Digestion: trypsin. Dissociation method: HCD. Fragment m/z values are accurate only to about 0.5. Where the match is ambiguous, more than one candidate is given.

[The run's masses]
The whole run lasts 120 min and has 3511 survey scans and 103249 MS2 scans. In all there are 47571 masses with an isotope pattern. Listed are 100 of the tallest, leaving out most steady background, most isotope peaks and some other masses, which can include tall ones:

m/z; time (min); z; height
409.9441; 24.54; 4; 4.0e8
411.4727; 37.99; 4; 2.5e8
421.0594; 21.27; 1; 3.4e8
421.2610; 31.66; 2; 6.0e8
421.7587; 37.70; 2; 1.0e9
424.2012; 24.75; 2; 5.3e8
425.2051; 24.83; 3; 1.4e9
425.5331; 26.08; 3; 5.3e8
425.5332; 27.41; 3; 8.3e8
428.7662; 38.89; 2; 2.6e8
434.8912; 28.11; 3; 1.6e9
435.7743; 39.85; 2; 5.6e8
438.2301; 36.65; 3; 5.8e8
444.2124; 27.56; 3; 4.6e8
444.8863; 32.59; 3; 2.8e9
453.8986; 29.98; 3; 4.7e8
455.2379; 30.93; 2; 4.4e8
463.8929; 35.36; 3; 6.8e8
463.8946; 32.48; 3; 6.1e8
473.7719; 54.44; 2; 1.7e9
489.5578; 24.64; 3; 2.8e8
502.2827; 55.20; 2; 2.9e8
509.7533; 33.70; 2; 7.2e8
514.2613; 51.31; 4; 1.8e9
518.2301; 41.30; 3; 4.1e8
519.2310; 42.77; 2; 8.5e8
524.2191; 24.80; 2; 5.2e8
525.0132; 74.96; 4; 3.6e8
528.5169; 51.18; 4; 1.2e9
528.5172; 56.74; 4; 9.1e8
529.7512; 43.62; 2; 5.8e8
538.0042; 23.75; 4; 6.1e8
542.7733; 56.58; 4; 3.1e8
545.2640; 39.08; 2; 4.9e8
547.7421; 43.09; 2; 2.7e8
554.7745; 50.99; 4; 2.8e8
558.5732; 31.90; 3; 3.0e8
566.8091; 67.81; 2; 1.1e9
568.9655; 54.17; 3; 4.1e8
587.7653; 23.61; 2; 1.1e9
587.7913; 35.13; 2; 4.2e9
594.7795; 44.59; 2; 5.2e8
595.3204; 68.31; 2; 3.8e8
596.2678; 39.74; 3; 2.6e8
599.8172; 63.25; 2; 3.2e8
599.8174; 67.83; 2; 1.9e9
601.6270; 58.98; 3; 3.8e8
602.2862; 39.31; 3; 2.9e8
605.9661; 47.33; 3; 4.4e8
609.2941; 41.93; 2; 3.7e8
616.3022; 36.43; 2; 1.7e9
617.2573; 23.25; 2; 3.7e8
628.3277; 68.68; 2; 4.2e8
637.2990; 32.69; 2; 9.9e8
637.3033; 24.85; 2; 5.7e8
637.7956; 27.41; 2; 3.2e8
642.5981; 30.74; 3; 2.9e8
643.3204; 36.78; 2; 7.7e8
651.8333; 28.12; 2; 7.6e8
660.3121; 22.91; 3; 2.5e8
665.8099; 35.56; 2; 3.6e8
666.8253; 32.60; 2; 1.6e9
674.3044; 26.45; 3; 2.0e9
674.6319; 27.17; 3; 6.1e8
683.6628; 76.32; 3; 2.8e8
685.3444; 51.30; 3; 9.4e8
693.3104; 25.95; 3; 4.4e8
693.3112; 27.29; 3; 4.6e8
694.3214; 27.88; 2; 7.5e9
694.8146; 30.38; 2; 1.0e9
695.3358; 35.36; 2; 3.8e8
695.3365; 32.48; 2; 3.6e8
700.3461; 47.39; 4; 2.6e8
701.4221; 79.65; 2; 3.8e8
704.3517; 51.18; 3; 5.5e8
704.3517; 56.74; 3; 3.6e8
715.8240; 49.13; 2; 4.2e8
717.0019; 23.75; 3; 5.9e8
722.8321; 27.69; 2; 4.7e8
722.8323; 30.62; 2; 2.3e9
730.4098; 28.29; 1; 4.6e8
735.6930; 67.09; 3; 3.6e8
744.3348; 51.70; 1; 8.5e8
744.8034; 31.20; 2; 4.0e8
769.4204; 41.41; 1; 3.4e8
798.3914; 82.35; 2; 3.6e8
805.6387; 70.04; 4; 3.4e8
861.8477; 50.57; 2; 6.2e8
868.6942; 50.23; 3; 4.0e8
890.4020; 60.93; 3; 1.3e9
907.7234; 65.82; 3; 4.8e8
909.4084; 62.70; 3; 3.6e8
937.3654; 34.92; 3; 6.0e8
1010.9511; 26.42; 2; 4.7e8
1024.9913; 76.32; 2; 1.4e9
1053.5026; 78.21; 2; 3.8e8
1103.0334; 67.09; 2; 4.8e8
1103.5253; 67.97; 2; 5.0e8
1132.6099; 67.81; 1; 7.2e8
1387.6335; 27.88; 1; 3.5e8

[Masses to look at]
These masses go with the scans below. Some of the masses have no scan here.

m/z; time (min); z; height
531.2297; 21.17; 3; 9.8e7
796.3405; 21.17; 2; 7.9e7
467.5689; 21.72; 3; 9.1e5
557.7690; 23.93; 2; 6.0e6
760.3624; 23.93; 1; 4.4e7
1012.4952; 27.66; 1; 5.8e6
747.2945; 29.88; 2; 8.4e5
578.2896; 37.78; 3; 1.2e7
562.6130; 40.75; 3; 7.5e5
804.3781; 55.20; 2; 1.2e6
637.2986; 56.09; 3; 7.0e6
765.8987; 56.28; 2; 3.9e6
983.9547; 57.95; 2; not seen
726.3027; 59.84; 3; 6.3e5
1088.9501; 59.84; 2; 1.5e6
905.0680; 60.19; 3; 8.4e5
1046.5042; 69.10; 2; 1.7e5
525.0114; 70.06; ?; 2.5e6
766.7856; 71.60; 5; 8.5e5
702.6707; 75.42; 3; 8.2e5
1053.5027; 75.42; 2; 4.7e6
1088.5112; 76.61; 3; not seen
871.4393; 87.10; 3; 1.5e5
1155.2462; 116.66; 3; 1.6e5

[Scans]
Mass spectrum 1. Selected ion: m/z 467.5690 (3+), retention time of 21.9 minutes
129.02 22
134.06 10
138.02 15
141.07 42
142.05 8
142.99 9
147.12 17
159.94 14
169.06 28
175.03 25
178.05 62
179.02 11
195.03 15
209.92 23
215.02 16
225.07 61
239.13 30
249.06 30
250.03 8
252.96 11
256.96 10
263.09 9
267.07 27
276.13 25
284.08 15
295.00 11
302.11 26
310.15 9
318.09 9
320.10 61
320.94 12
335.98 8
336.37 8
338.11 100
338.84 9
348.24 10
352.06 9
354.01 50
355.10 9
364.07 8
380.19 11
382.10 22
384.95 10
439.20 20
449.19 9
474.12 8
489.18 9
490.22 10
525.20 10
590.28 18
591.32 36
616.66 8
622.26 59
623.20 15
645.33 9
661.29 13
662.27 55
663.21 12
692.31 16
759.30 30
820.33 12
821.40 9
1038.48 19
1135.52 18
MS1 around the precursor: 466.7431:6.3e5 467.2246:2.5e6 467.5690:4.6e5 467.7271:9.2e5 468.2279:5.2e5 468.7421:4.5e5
Best candidate: APPPGETEPGHGVR
Certainty: favoured, 80%
Other possibilities: PAPNNQRSM(ox)LEK, outside chance, 10%
Peak identities, assuming the first: 141.07 [a2], 169.06 [b2], 175.03 [y1], 263.09 [y5^2+], 439.20 [b9^2+], 525.20 [y5], 616.66 [y12^2+], 622.26 [y6], 623.20 [y6 isotope], 1038.48 [y10], 1135.52 [y11]

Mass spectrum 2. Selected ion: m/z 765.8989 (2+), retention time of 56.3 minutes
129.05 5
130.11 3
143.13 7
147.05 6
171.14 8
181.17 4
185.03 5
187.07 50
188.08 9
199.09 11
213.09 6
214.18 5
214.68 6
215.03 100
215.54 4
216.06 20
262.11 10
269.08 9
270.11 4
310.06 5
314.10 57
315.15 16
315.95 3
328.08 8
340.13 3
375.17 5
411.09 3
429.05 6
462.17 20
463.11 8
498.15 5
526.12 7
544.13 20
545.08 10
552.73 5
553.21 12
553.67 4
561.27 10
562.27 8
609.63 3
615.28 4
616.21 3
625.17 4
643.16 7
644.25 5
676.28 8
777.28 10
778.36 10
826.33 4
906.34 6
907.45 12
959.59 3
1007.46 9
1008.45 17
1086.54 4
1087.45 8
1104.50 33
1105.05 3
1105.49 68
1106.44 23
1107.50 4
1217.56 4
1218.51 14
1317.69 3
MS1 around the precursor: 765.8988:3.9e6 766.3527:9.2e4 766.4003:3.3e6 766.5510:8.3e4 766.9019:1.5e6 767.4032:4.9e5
Best candidate: DVVLPTETDVSLDK
Certainty: secure, 99%
Peak identities: 129.05 [y1-H2O], 147.05 [y1], 187.07 [a2], 215.03 [b2], 262.11 [y2], 314.10 [b3], 375.17 [y3], 462.17 [y4], 463.11 [y4 isotope], 553.21 [y10^2+], 561.27 [y5], 625.17 [b6], 676.28 [y6], 777.28 [y7], 906.34 [y8], 1007.46 [y9], 1086.54 [y10-H2O], 1087.45 [y10-NH3], 1104.50 [y10], 1217.56 [y11]

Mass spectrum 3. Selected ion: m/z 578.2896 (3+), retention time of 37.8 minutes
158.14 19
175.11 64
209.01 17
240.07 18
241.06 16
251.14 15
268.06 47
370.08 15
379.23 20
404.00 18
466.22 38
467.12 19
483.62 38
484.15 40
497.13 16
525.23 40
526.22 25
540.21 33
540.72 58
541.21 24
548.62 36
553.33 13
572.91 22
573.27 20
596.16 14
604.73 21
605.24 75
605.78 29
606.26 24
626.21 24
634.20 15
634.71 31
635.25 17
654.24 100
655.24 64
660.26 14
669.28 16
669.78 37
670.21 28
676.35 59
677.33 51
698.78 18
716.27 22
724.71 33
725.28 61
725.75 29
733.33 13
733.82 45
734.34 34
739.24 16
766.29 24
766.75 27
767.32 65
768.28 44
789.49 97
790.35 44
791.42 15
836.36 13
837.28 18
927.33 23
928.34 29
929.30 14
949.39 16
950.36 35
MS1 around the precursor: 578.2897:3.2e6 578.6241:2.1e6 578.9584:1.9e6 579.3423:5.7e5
Best candidate: (pyro)-QRQEELC(cam)LARQYR
Certainty: secure, 99%
Peak identities: 175.11 [y1], 240.07 [a2], 251.14 [b2-NH3], 268.06 [b2], 404.00 [y6^2+], 466.22 [y3], 484.15 [y7^2+], 525.23 [b4], 540.72 [y8^2+], 604.73 [y9^2+], 634.71 [b10^2+], 654.24 [b5], 669.78 [y10^2+], 698.78 [b11^2+], 733.82 [y11^2+], 767.32 [b6], 927.33 [b7]

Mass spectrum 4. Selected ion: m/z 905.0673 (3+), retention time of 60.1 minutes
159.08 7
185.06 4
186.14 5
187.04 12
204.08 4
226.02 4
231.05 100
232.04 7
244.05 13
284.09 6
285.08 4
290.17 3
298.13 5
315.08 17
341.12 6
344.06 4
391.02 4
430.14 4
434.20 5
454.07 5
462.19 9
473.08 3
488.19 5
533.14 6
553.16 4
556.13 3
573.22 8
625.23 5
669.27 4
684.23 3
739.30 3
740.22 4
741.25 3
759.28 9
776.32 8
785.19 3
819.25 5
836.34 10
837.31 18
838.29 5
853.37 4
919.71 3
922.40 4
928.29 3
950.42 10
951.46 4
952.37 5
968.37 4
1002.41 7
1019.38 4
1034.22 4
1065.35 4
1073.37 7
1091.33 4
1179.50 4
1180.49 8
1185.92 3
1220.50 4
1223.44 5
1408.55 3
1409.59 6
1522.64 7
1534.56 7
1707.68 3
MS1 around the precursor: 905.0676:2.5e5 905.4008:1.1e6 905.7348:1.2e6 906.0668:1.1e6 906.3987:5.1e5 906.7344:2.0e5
Best candidate: ADQFANEWGQSGKDPNHFGPADLPD
Certainty: secure, 99%
Peak identities: 187.04 [b2], 231.05 [y2], 298.13 [b3-NH3], 315.08 [b3], 344.06 [y3], 434.20 [a4], 462.19 [b4], 533.14 [b5], 684.23 [y7], 740.22 [y14^2+], 776.32 [b7], 837.31 [y23-H2O^3+ or y23-NH3^3+], 950.42 [y9-H2O], 951.46 [y9-H2O isotope], 968.37 [y9], 1002.41 [b9-NH3], 1019.38 [b9], 1179.50 [y11], 1534.56 [b14]

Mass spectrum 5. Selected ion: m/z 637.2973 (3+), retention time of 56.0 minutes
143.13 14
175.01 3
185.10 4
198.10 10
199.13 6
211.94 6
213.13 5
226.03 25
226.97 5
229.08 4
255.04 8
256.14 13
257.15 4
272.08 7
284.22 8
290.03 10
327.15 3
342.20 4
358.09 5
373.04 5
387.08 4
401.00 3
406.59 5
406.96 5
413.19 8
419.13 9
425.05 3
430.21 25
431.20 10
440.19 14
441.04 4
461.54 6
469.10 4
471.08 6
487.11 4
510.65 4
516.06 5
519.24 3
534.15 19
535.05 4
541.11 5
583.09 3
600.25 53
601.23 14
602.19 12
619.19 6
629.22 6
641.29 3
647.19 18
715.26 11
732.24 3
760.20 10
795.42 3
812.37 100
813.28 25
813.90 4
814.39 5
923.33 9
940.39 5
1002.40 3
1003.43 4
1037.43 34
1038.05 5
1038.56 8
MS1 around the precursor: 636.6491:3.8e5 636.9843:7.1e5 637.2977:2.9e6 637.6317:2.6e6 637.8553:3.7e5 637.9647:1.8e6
Best candidate: C(cam)EEDLLLPQPDC(cam)PAPR
Certainty: secure, 99%
Peak identities: 175.01 [y1], 255.04 [y2-NH3], 272.08 [y2], 290.03 [b2], 358.09 [y6^2+], 419.13 [b3], 440.19 [y4], 441.04 [y4 isotope], 516.06 [b4-H2O], 519.24 [y9^2+], 534.15 [b4], 535.05 [b4 isotope], 600.25 [y5], 601.23 [y5 isotope], 619.19 [a5], 629.22 [b5-H2O], 647.19 [b5], 715.26 [y6], 732.24 [a6], 760.20 [b6], 812.37 [y7], 813.28 [y7 isotope], 923.33 [y8-NH3], 940.39 [y8], 1037.43 [y9]

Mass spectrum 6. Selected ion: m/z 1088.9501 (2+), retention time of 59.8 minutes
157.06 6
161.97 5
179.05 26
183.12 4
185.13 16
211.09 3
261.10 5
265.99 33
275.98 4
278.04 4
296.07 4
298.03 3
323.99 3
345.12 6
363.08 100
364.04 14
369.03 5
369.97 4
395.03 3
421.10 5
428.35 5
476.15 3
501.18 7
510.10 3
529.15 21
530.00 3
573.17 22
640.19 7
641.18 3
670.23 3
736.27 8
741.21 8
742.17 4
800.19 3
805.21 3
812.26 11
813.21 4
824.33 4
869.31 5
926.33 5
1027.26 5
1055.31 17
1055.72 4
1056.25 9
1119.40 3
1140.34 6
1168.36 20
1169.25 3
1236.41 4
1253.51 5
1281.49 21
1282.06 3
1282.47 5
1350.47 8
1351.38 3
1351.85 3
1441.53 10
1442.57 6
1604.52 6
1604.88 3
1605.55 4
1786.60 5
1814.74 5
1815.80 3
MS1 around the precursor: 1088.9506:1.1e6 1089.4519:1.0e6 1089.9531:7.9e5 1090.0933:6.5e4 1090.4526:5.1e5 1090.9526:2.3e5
Best candidate: AC(cam)HC(cam)PDAGGELIC(cam)YPLPSC(cam)
Certainty: secure, 99%
Peak identities: 161.97 [y1-NH3], 179.05 [y1], 265.99 [y2], 345.12 [y3-H2O], 363.08 [y3], 364.04 [y3 isotope], 369.03 [b3], 476.15 [y4], 501.18 [a4], 529.15 [b4], 530.00 [b4 isotope], 573.17 [y5], 736.27 [y6], 741.21 [b6], 742.17 [b6 isotope], 812.26 [b7], 813.21 [b7 isotope], 869.31 [b8], 926.33 [b9], 1027.26 [a10], 1055.31 [b10], 1140.34 [a11], 1168.36 [b11], 1169.25 [b11 isotope], 1253.51 [a12], 1281.49 [b12], 1441.53 [b13], 1442.57 [b13 isotope], 1604.52 [b14], 1814.74 [b16], 1815.80 [b16 isotope]

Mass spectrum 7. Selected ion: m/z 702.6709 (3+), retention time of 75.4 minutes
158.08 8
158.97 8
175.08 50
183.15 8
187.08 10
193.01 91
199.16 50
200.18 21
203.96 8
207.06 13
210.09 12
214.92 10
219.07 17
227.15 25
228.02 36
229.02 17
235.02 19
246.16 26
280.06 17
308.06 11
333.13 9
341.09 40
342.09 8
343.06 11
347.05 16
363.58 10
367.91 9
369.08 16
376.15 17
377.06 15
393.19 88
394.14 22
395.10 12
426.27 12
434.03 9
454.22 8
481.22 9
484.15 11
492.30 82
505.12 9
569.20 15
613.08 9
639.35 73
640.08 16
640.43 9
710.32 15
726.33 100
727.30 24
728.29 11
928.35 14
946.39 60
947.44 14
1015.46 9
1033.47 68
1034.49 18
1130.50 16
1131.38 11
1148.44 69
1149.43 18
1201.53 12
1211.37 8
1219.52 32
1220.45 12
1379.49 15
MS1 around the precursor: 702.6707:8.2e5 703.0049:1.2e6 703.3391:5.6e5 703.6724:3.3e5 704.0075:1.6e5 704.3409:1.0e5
Best candidate: no reliable match

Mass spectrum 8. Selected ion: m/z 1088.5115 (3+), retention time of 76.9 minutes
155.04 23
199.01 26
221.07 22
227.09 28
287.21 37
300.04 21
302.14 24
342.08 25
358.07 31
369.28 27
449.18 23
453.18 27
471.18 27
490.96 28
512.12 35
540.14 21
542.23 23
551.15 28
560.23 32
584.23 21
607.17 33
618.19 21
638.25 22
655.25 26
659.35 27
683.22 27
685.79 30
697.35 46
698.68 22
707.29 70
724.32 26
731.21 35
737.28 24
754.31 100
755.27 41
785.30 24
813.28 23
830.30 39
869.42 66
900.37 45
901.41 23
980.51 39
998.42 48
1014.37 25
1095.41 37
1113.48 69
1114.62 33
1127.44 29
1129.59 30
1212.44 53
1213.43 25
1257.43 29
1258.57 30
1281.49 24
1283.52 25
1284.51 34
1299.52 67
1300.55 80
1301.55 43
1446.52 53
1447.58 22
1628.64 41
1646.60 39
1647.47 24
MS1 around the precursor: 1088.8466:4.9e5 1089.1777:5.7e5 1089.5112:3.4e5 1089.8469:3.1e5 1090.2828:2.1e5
Best candidate: not identified

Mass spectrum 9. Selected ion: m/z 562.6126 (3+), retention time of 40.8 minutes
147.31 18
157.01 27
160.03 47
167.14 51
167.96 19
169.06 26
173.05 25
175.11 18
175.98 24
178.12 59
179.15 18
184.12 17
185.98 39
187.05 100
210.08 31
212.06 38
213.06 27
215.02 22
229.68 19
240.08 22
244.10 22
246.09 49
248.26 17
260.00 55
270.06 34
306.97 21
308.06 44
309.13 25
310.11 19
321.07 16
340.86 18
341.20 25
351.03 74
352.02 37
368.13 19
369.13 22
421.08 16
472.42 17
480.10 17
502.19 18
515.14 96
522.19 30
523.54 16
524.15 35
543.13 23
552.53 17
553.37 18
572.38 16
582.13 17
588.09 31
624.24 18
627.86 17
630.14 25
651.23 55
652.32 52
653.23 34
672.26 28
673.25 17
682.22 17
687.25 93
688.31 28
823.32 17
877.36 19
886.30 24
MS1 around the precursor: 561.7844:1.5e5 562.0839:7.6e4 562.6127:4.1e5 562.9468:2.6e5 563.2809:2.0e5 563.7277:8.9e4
Best candidate: DVEKVEGELGDGPDVK
Certainty: secure, 99%
Peak identities: 187.05 [a2], 215.02 [b2], 229.68 [y4^2+], 246.09 [y2], 515.14 [y5], 630.14 [y6], 672.26 [y13^2+ or a6], 682.22 [b6-H2O], 687.25 [y7], 688.31 [y7 isotope], 886.30 [b8]

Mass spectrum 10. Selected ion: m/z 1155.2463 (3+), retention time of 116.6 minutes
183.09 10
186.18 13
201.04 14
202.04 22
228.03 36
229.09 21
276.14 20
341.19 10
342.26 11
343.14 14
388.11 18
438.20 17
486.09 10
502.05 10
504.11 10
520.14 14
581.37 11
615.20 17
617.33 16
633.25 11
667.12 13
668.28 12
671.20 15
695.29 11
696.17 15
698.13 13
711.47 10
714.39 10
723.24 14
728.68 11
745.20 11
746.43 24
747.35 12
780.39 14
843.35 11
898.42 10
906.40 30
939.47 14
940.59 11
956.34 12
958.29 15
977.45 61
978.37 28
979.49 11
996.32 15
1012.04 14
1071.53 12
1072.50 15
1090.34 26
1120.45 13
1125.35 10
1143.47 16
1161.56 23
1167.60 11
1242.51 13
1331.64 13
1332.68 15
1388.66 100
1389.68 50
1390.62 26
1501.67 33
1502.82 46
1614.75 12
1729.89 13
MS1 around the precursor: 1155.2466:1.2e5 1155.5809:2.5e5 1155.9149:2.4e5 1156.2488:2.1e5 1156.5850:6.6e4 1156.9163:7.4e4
Best candidate: LDLNSDGQLDFQEFLNLIGGLAIAC(cam)HESFVK
Certainty: probable, 90%
Peak identities: 201.04 [a2], 228.03 [y2-H2O], 342.26 [b3], 438.20 [b4-H2O], 581.37 [y10^2+], 746.43 [y6], 747.35 [y6 isotope], 843.35 [b8], 906.40 [y7], 939.47 [b9-NH3], 940.59 [b9-NH3 isotope], 956.34 [b9], 977.45 [y8], 978.37 [y8 isotope], 1071.53 [b10], 1072.50 [y9-H2O], 1161.56 [y10], 1331.64 [y12], 1388.66 [y13], 1389.68 [y13 isotope], 1501.67 [y14], 1614.75 [y15]

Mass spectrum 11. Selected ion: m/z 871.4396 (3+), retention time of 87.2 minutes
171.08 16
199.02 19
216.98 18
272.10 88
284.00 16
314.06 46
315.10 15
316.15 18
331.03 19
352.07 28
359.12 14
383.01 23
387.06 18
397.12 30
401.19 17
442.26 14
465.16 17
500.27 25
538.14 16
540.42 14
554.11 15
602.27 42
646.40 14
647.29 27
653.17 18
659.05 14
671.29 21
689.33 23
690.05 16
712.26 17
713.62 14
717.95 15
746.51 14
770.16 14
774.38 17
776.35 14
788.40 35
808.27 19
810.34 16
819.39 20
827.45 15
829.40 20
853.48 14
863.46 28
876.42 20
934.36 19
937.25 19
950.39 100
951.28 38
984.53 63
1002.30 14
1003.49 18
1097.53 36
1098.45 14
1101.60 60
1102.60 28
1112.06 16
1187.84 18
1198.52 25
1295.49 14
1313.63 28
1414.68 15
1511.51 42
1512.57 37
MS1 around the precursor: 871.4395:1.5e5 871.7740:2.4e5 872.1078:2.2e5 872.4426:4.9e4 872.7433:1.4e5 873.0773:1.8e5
Best candidate: (cam)-FFLHSVTLVPTDTFSSEFVEPR
Certainty: favoured, 70%
Peak identities: 272.10 [y2], 352.07 [b2], 401.19 [y3], 465.16 [b3], 500.27 [y4], 602.27 [b4], 647.29 [y5], 671.29 [b5-H2O], 689.33 [b5], 776.35 [y6], 788.40 [b6], 853.48 [y15-H2O^2+], 863.46 [y7], 950.39 [y8], 951.28 [y8 isotope], 984.53 [b8-H2O], 1097.53 [y9], 1098.45 [y9 isotope], 1101.60 [b9], 1102.60 [b9 isotope], 1198.52 [y10], 1313.63 [y11], 1414.68 [b12 or y12], 1511.51 [y13], 1512.57 [y13 isotope]

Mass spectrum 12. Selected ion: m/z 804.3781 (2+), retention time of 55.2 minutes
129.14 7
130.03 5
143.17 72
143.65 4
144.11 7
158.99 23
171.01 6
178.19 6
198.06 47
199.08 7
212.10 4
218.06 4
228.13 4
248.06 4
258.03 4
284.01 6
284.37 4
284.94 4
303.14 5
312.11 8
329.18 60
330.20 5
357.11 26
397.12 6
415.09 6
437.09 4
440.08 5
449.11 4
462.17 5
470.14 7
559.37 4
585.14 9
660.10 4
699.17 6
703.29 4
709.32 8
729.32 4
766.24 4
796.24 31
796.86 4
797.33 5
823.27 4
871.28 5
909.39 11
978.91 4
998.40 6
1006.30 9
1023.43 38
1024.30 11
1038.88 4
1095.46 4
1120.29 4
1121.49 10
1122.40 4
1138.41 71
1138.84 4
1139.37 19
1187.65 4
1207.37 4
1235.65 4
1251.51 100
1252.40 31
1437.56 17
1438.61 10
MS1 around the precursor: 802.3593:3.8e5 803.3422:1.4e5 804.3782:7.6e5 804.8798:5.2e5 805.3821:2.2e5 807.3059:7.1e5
Best candidate: (cam)-IWLDNLSC(cam)SGTER
Certainty: probable, 90%
Peak identities: 143.17 [a1], 158.99 [immonium W], 171.01 [b1], 329.18 [a2], 357.11 [b2], 462.17 [y4], 470.14 [b3], 585.14 [b4], 699.17 [b5], 709.32 [y6], 796.24 [y7], 909.39 [y8], 1006.30 [y9-NH3], 1023.43 [y9], 1024.30 [y9 isotope], 1121.49 [y10-NH3], 1122.40 [y10-NH3 isotope], 1138.41 [y10], 1251.51 [y11], 1252.40 [y11 isotope], 1437.56 [y12], 1438.61 [y12 isotope]

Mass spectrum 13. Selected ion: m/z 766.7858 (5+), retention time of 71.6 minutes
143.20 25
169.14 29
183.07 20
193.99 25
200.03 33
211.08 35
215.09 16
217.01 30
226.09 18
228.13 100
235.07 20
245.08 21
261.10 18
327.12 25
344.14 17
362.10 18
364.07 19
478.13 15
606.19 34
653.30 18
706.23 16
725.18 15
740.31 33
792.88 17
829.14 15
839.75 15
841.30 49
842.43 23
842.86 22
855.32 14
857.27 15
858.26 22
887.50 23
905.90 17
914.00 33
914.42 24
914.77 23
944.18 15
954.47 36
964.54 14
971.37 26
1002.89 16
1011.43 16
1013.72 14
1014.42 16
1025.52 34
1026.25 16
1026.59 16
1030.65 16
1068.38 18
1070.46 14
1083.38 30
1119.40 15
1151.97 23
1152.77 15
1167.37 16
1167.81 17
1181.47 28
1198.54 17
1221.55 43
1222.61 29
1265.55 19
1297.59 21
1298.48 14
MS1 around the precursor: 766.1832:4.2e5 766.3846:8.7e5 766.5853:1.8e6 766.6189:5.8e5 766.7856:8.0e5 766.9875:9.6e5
Best candidate: VQVDEDDFVHIQVFESLPHENKPVALTSYQTNK at M+3
Certainty: probable, 90%
Peak identities: 200.03 [a2], 211.08 [b2-NH3], 228.13 [b2], 261.10 [y2], 327.12 [b3], 344.14 [y3-H2O], 362.10 [y3], 653.30 [y5], 740.31 [y6], 841.30 [y7], 842.43 [y7 isotope], 914.00 [y16^2+], 954.47 [y8], 1025.52 [y9], 1151.97 [y20^2+], 1167.81 [y30^3+], 1221.55 [y11], 1222.61 [y11 isotope], 1265.55 [y22^2+], 1297.59 [b11], 1298.48 [b11 isotope]

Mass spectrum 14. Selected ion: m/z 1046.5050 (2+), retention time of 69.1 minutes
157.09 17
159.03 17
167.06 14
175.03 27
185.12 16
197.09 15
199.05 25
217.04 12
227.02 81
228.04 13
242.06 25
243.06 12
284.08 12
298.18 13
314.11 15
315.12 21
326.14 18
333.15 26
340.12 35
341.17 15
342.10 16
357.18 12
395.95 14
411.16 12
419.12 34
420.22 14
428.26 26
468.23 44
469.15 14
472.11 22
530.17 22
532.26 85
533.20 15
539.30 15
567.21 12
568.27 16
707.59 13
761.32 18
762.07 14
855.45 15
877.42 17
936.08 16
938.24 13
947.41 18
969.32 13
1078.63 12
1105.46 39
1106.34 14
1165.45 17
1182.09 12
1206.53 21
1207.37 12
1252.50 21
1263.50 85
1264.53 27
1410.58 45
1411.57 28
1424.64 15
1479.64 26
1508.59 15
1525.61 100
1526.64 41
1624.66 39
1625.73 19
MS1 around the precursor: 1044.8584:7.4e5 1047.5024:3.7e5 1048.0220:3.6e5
Best candidate: PELQVDFGTGTGEGGDIPFR
Certainty: secure, 99%
Peak identities: 157.09 [y1-H2O], 175.03 [y1], 199.05 [a2], 227.02 [b2], 340.12 [b3], 419.12 [y3], 468.23 [b4], 469.15 [b4 isotope], 532.26 [y4], 533.20 [y4 isotope], 539.30 [a5], 567.21 [b5], 761.32 [y7], 947.41 [y9], 969.32 [b9-H2O], 1105.46 [y11], 1106.34 [y11 isotope], 1206.53 [y12], 1207.37 [y12 isotope], 1263.50 [y13], 1264.53 [y13 isotope], 1410.58 [y14], 1411.57 [y14 isotope], 1508.59 [y15-NH3], 1525.61 [y15], 1526.64 [y15 isotope], 1624.66 [y16], 1625.73 [y16 isotope]

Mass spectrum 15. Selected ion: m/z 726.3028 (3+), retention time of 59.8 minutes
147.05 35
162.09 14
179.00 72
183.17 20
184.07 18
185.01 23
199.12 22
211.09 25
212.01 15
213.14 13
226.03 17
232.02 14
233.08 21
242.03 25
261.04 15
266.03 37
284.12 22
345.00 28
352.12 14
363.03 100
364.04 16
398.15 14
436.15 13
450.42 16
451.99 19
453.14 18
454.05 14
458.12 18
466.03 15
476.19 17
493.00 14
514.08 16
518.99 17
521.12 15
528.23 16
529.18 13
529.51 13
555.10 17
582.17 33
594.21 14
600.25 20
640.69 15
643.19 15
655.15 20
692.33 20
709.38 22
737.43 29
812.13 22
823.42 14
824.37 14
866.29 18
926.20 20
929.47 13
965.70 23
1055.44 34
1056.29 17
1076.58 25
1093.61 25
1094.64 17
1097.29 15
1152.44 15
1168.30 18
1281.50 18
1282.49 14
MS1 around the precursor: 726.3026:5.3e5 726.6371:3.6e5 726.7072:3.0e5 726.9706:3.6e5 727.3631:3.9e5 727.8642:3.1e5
The same neutral mass as scan 6, in a different charge state and at about the same time. Shared peaks include that scan's b9, b10, b11, b12, y1, y2, y3 and y4.
Best candidate: AC(cam)HC(cam)PDAGGELIC(cam)YPLPSC(cam)
Certainty: secure, 99%
Peak identities: 179.00 [y1], 185.01 [b3^2+], 232.02 [b2], 266.03 [y2], 363.03 [y3], 364.04 [y3 isotope], 458.12 [y4-H2O], 476.19 [y4], 528.23 [b10^2+], 812.13 [b7], 926.20 [b9], 1055.44 [b10], 1056.29 [b10 isotope], 1168.30 [b11], 1281.50 [b12], 1282.49 [b12 isotope]

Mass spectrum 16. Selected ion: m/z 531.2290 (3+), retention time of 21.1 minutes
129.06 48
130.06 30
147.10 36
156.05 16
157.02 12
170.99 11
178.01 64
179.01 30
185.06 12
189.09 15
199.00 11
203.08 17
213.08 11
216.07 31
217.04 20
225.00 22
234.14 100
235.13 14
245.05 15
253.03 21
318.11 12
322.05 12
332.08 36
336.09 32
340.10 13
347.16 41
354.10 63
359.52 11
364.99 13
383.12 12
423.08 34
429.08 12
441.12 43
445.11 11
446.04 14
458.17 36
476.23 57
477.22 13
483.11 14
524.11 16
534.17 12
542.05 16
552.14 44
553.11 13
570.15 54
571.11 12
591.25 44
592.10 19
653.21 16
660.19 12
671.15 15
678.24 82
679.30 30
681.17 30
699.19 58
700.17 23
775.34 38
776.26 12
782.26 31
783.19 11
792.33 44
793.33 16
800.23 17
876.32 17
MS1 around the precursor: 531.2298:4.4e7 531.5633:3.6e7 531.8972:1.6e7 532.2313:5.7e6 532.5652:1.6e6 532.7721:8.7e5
Best candidate: TDHSEETNSDELSK
Certainty: secure, 99%
Peak identities: 129.06 [y1-H2O], 147.10 [y1], 178.01 [b3^2+], 189.09 [a2], 199.00 [b2-H2O], 234.14 [y2], 336.09 [b3-H2O], 347.16 [y3], 354.10 [b3], 423.08 [b4-H2O], 441.12 [b4], 458.17 [b8^2+ or y4-H2O], 476.23 [y4], 477.22 [y4 isotope], 552.14 [b5-H2O], 553.11 [b5-H2O isotope], 570.15 [b5], 571.11 [b5 isotope], 591.25 [y5], 592.10 [y5 isotope], 678.24 [y6], 679.30 [y6 isotope], 681.17 [b6-H2O], 699.19 [b6], 700.17 [b6 isotope], 792.33 [y7], 793.33 [y7 isotope], 800.23 [b7], 876.32 [y8-NH3]

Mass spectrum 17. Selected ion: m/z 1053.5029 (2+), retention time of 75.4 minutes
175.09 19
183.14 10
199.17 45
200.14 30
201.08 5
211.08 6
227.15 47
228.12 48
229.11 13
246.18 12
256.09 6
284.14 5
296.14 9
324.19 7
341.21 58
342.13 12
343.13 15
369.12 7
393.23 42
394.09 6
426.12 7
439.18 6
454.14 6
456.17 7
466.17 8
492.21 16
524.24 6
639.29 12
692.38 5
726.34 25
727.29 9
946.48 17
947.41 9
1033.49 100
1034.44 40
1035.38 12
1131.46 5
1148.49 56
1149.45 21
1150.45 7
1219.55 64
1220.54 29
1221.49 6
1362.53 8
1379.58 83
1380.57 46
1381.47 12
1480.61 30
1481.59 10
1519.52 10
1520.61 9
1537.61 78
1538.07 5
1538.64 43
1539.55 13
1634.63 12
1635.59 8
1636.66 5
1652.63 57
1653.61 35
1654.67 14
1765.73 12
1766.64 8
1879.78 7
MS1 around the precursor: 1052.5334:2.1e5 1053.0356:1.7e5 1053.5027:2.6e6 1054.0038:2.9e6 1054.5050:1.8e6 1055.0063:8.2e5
Best candidate: no reliable match

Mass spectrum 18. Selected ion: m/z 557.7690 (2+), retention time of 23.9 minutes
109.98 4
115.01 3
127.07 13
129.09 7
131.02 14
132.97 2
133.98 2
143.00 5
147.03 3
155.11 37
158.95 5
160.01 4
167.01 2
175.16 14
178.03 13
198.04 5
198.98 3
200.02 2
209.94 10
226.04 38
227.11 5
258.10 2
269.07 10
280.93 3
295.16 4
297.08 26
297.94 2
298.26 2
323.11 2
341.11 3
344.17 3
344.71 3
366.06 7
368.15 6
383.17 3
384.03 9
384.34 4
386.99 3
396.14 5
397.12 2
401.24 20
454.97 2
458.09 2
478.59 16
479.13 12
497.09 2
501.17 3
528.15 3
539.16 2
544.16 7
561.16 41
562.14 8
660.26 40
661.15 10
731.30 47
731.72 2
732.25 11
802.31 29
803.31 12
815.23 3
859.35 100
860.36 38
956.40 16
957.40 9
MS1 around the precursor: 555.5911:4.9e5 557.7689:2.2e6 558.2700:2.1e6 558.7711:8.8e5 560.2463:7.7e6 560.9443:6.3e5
Best candidate: SAPGAAVC(cam)PER
Certainty: secure, 99%
Peak identities: 131.02 [a2], 158.95 [b2], 175.16 [y1], 295.16 [b4-H2O], 383.17 [y3-H2O], 384.03 [b5], 401.24 [y3], 478.59 [y9^2+], 544.16 [y4-NH3], 561.16 [y4], 562.14 [y4 isotope], 660.26 [y5], 661.15 [y5 isotope], 731.30 [y6], 802.31 [y7], 803.31 [y7 isotope], 859.35 [y8], 860.36 [y8 isotope], 956.40 [y9], 957.40 [y9 isotope]

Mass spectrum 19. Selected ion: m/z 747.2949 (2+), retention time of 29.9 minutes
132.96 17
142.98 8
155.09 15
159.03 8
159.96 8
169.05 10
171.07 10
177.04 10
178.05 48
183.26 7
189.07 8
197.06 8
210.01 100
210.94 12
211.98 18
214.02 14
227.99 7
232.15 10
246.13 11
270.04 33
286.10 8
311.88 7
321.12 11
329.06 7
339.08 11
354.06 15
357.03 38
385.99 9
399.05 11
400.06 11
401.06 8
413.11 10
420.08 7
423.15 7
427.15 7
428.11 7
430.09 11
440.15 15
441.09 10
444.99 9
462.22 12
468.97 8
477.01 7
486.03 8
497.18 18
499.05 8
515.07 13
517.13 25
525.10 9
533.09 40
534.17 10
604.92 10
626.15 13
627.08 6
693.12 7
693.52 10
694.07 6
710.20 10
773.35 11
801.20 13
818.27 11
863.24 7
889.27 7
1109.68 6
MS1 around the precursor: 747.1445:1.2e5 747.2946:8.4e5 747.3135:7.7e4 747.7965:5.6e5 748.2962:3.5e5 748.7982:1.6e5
Best candidate: VGGAC(cam)C(cam)PVC(cam)PGDSTG
Certainty: probable, 90%
Peak identities: 159.03 [y2-H2O], 177.04 [y2], 197.06 [b3-NH3], 214.02 [b3], 427.15 [b5-H2O], 444.99 [b5], 515.07 [y6-H2O], 533.09 [y6], 534.17 [y6 isotope], 604.92 [b6], 693.12 [y7], 801.20 [b8], 889.27 [y9]

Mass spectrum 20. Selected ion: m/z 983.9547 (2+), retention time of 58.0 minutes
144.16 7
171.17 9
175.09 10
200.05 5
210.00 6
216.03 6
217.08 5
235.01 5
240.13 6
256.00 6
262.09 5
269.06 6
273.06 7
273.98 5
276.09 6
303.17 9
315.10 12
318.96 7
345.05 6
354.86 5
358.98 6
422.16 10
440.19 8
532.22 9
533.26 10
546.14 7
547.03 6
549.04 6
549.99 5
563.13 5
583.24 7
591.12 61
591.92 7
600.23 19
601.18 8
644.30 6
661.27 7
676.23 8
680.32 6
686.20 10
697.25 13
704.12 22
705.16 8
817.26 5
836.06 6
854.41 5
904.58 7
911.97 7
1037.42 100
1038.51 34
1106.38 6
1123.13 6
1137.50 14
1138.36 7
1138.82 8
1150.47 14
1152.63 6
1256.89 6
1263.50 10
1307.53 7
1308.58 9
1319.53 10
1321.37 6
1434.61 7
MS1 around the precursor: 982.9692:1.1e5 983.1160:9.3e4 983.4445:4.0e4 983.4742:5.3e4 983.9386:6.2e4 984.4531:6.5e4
Best candidate: (cam)-C(cam)EEDLLLPQPDC(cam)PAPR
Certainty: outside chance, 20%
Other possibilities: C(cam)EED(cam)LLLPQPDC(cam)PAPR, outside chance, 10%; C(cam)EE(cam)DLLLPQPDC(cam)PAPR, outside chance, 5%
Peak identities, assuming the first: 175.09 [y1], 318.96 [a2], 422.16 [y4-H2O], 440.19 [y4], 563.13 [a4], 583.24 [y5-NH3], 591.12 [b4], 591.92 [b4 isotope], 600.23 [y5], 601.18 [y5 isotope], 676.23 [a5], 686.20 [b5-H2O], 697.25 [y6-H2O], 704.12 [b5], 705.16 [b5 isotope], 817.26 [b6], 1037.42 [y9], 1038.51 [y9 isotope], 1137.50 [b9-H2O], 1150.47 [y10], 1263.50 [y11]

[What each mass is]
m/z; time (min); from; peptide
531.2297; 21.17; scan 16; TDHSEETNSDELSK
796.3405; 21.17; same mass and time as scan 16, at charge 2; TDHSEETNSDELSK
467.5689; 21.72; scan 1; APPPGETEPGHGVR (uncertain)
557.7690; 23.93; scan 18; SAPGAAVC(cam)PER
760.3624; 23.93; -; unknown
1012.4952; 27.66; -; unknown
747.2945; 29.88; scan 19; VGGAC(cam)C(cam)PVC(cam)PGDSTG
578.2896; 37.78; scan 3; (pyro)-QRQEELC(cam)LARQYR
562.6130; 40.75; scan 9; DVEKVEGELGDGPDVK
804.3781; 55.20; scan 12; (cam)-IWLDNLSC(cam)SGTER
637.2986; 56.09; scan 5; C(cam)EEDLLLPQPDC(cam)PAPR
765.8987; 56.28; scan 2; DVVLPTETDVSLDK
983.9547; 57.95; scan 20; (cam)-C(cam)EEDLLLPQPDC(cam)PAPR (only a guess)
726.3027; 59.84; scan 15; AC(cam)HC(cam)PDAGGELIC(cam)YPLPSC(cam)
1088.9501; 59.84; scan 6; AC(cam)HC(cam)PDAGGELIC(cam)YPLPSC(cam)
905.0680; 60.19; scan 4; ADQFANEWGQSGKDPNHFGPADLPD
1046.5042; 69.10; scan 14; PELQVDFGTGTGEGGDIPFR
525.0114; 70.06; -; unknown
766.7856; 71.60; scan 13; VQVDEDDFVHIQVFESLPHENKPVALTSYQTNK at M+3
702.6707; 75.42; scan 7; unknown
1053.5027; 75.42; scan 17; unknown
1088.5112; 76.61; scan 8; unknown
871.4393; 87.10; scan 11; (cam)-FFLHSVTLVPTDTFSSEFVEPR (uncertain)
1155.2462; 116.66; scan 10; LDLNSDGQLDFQEFLNLIGGLAIAC(cam)HESFVK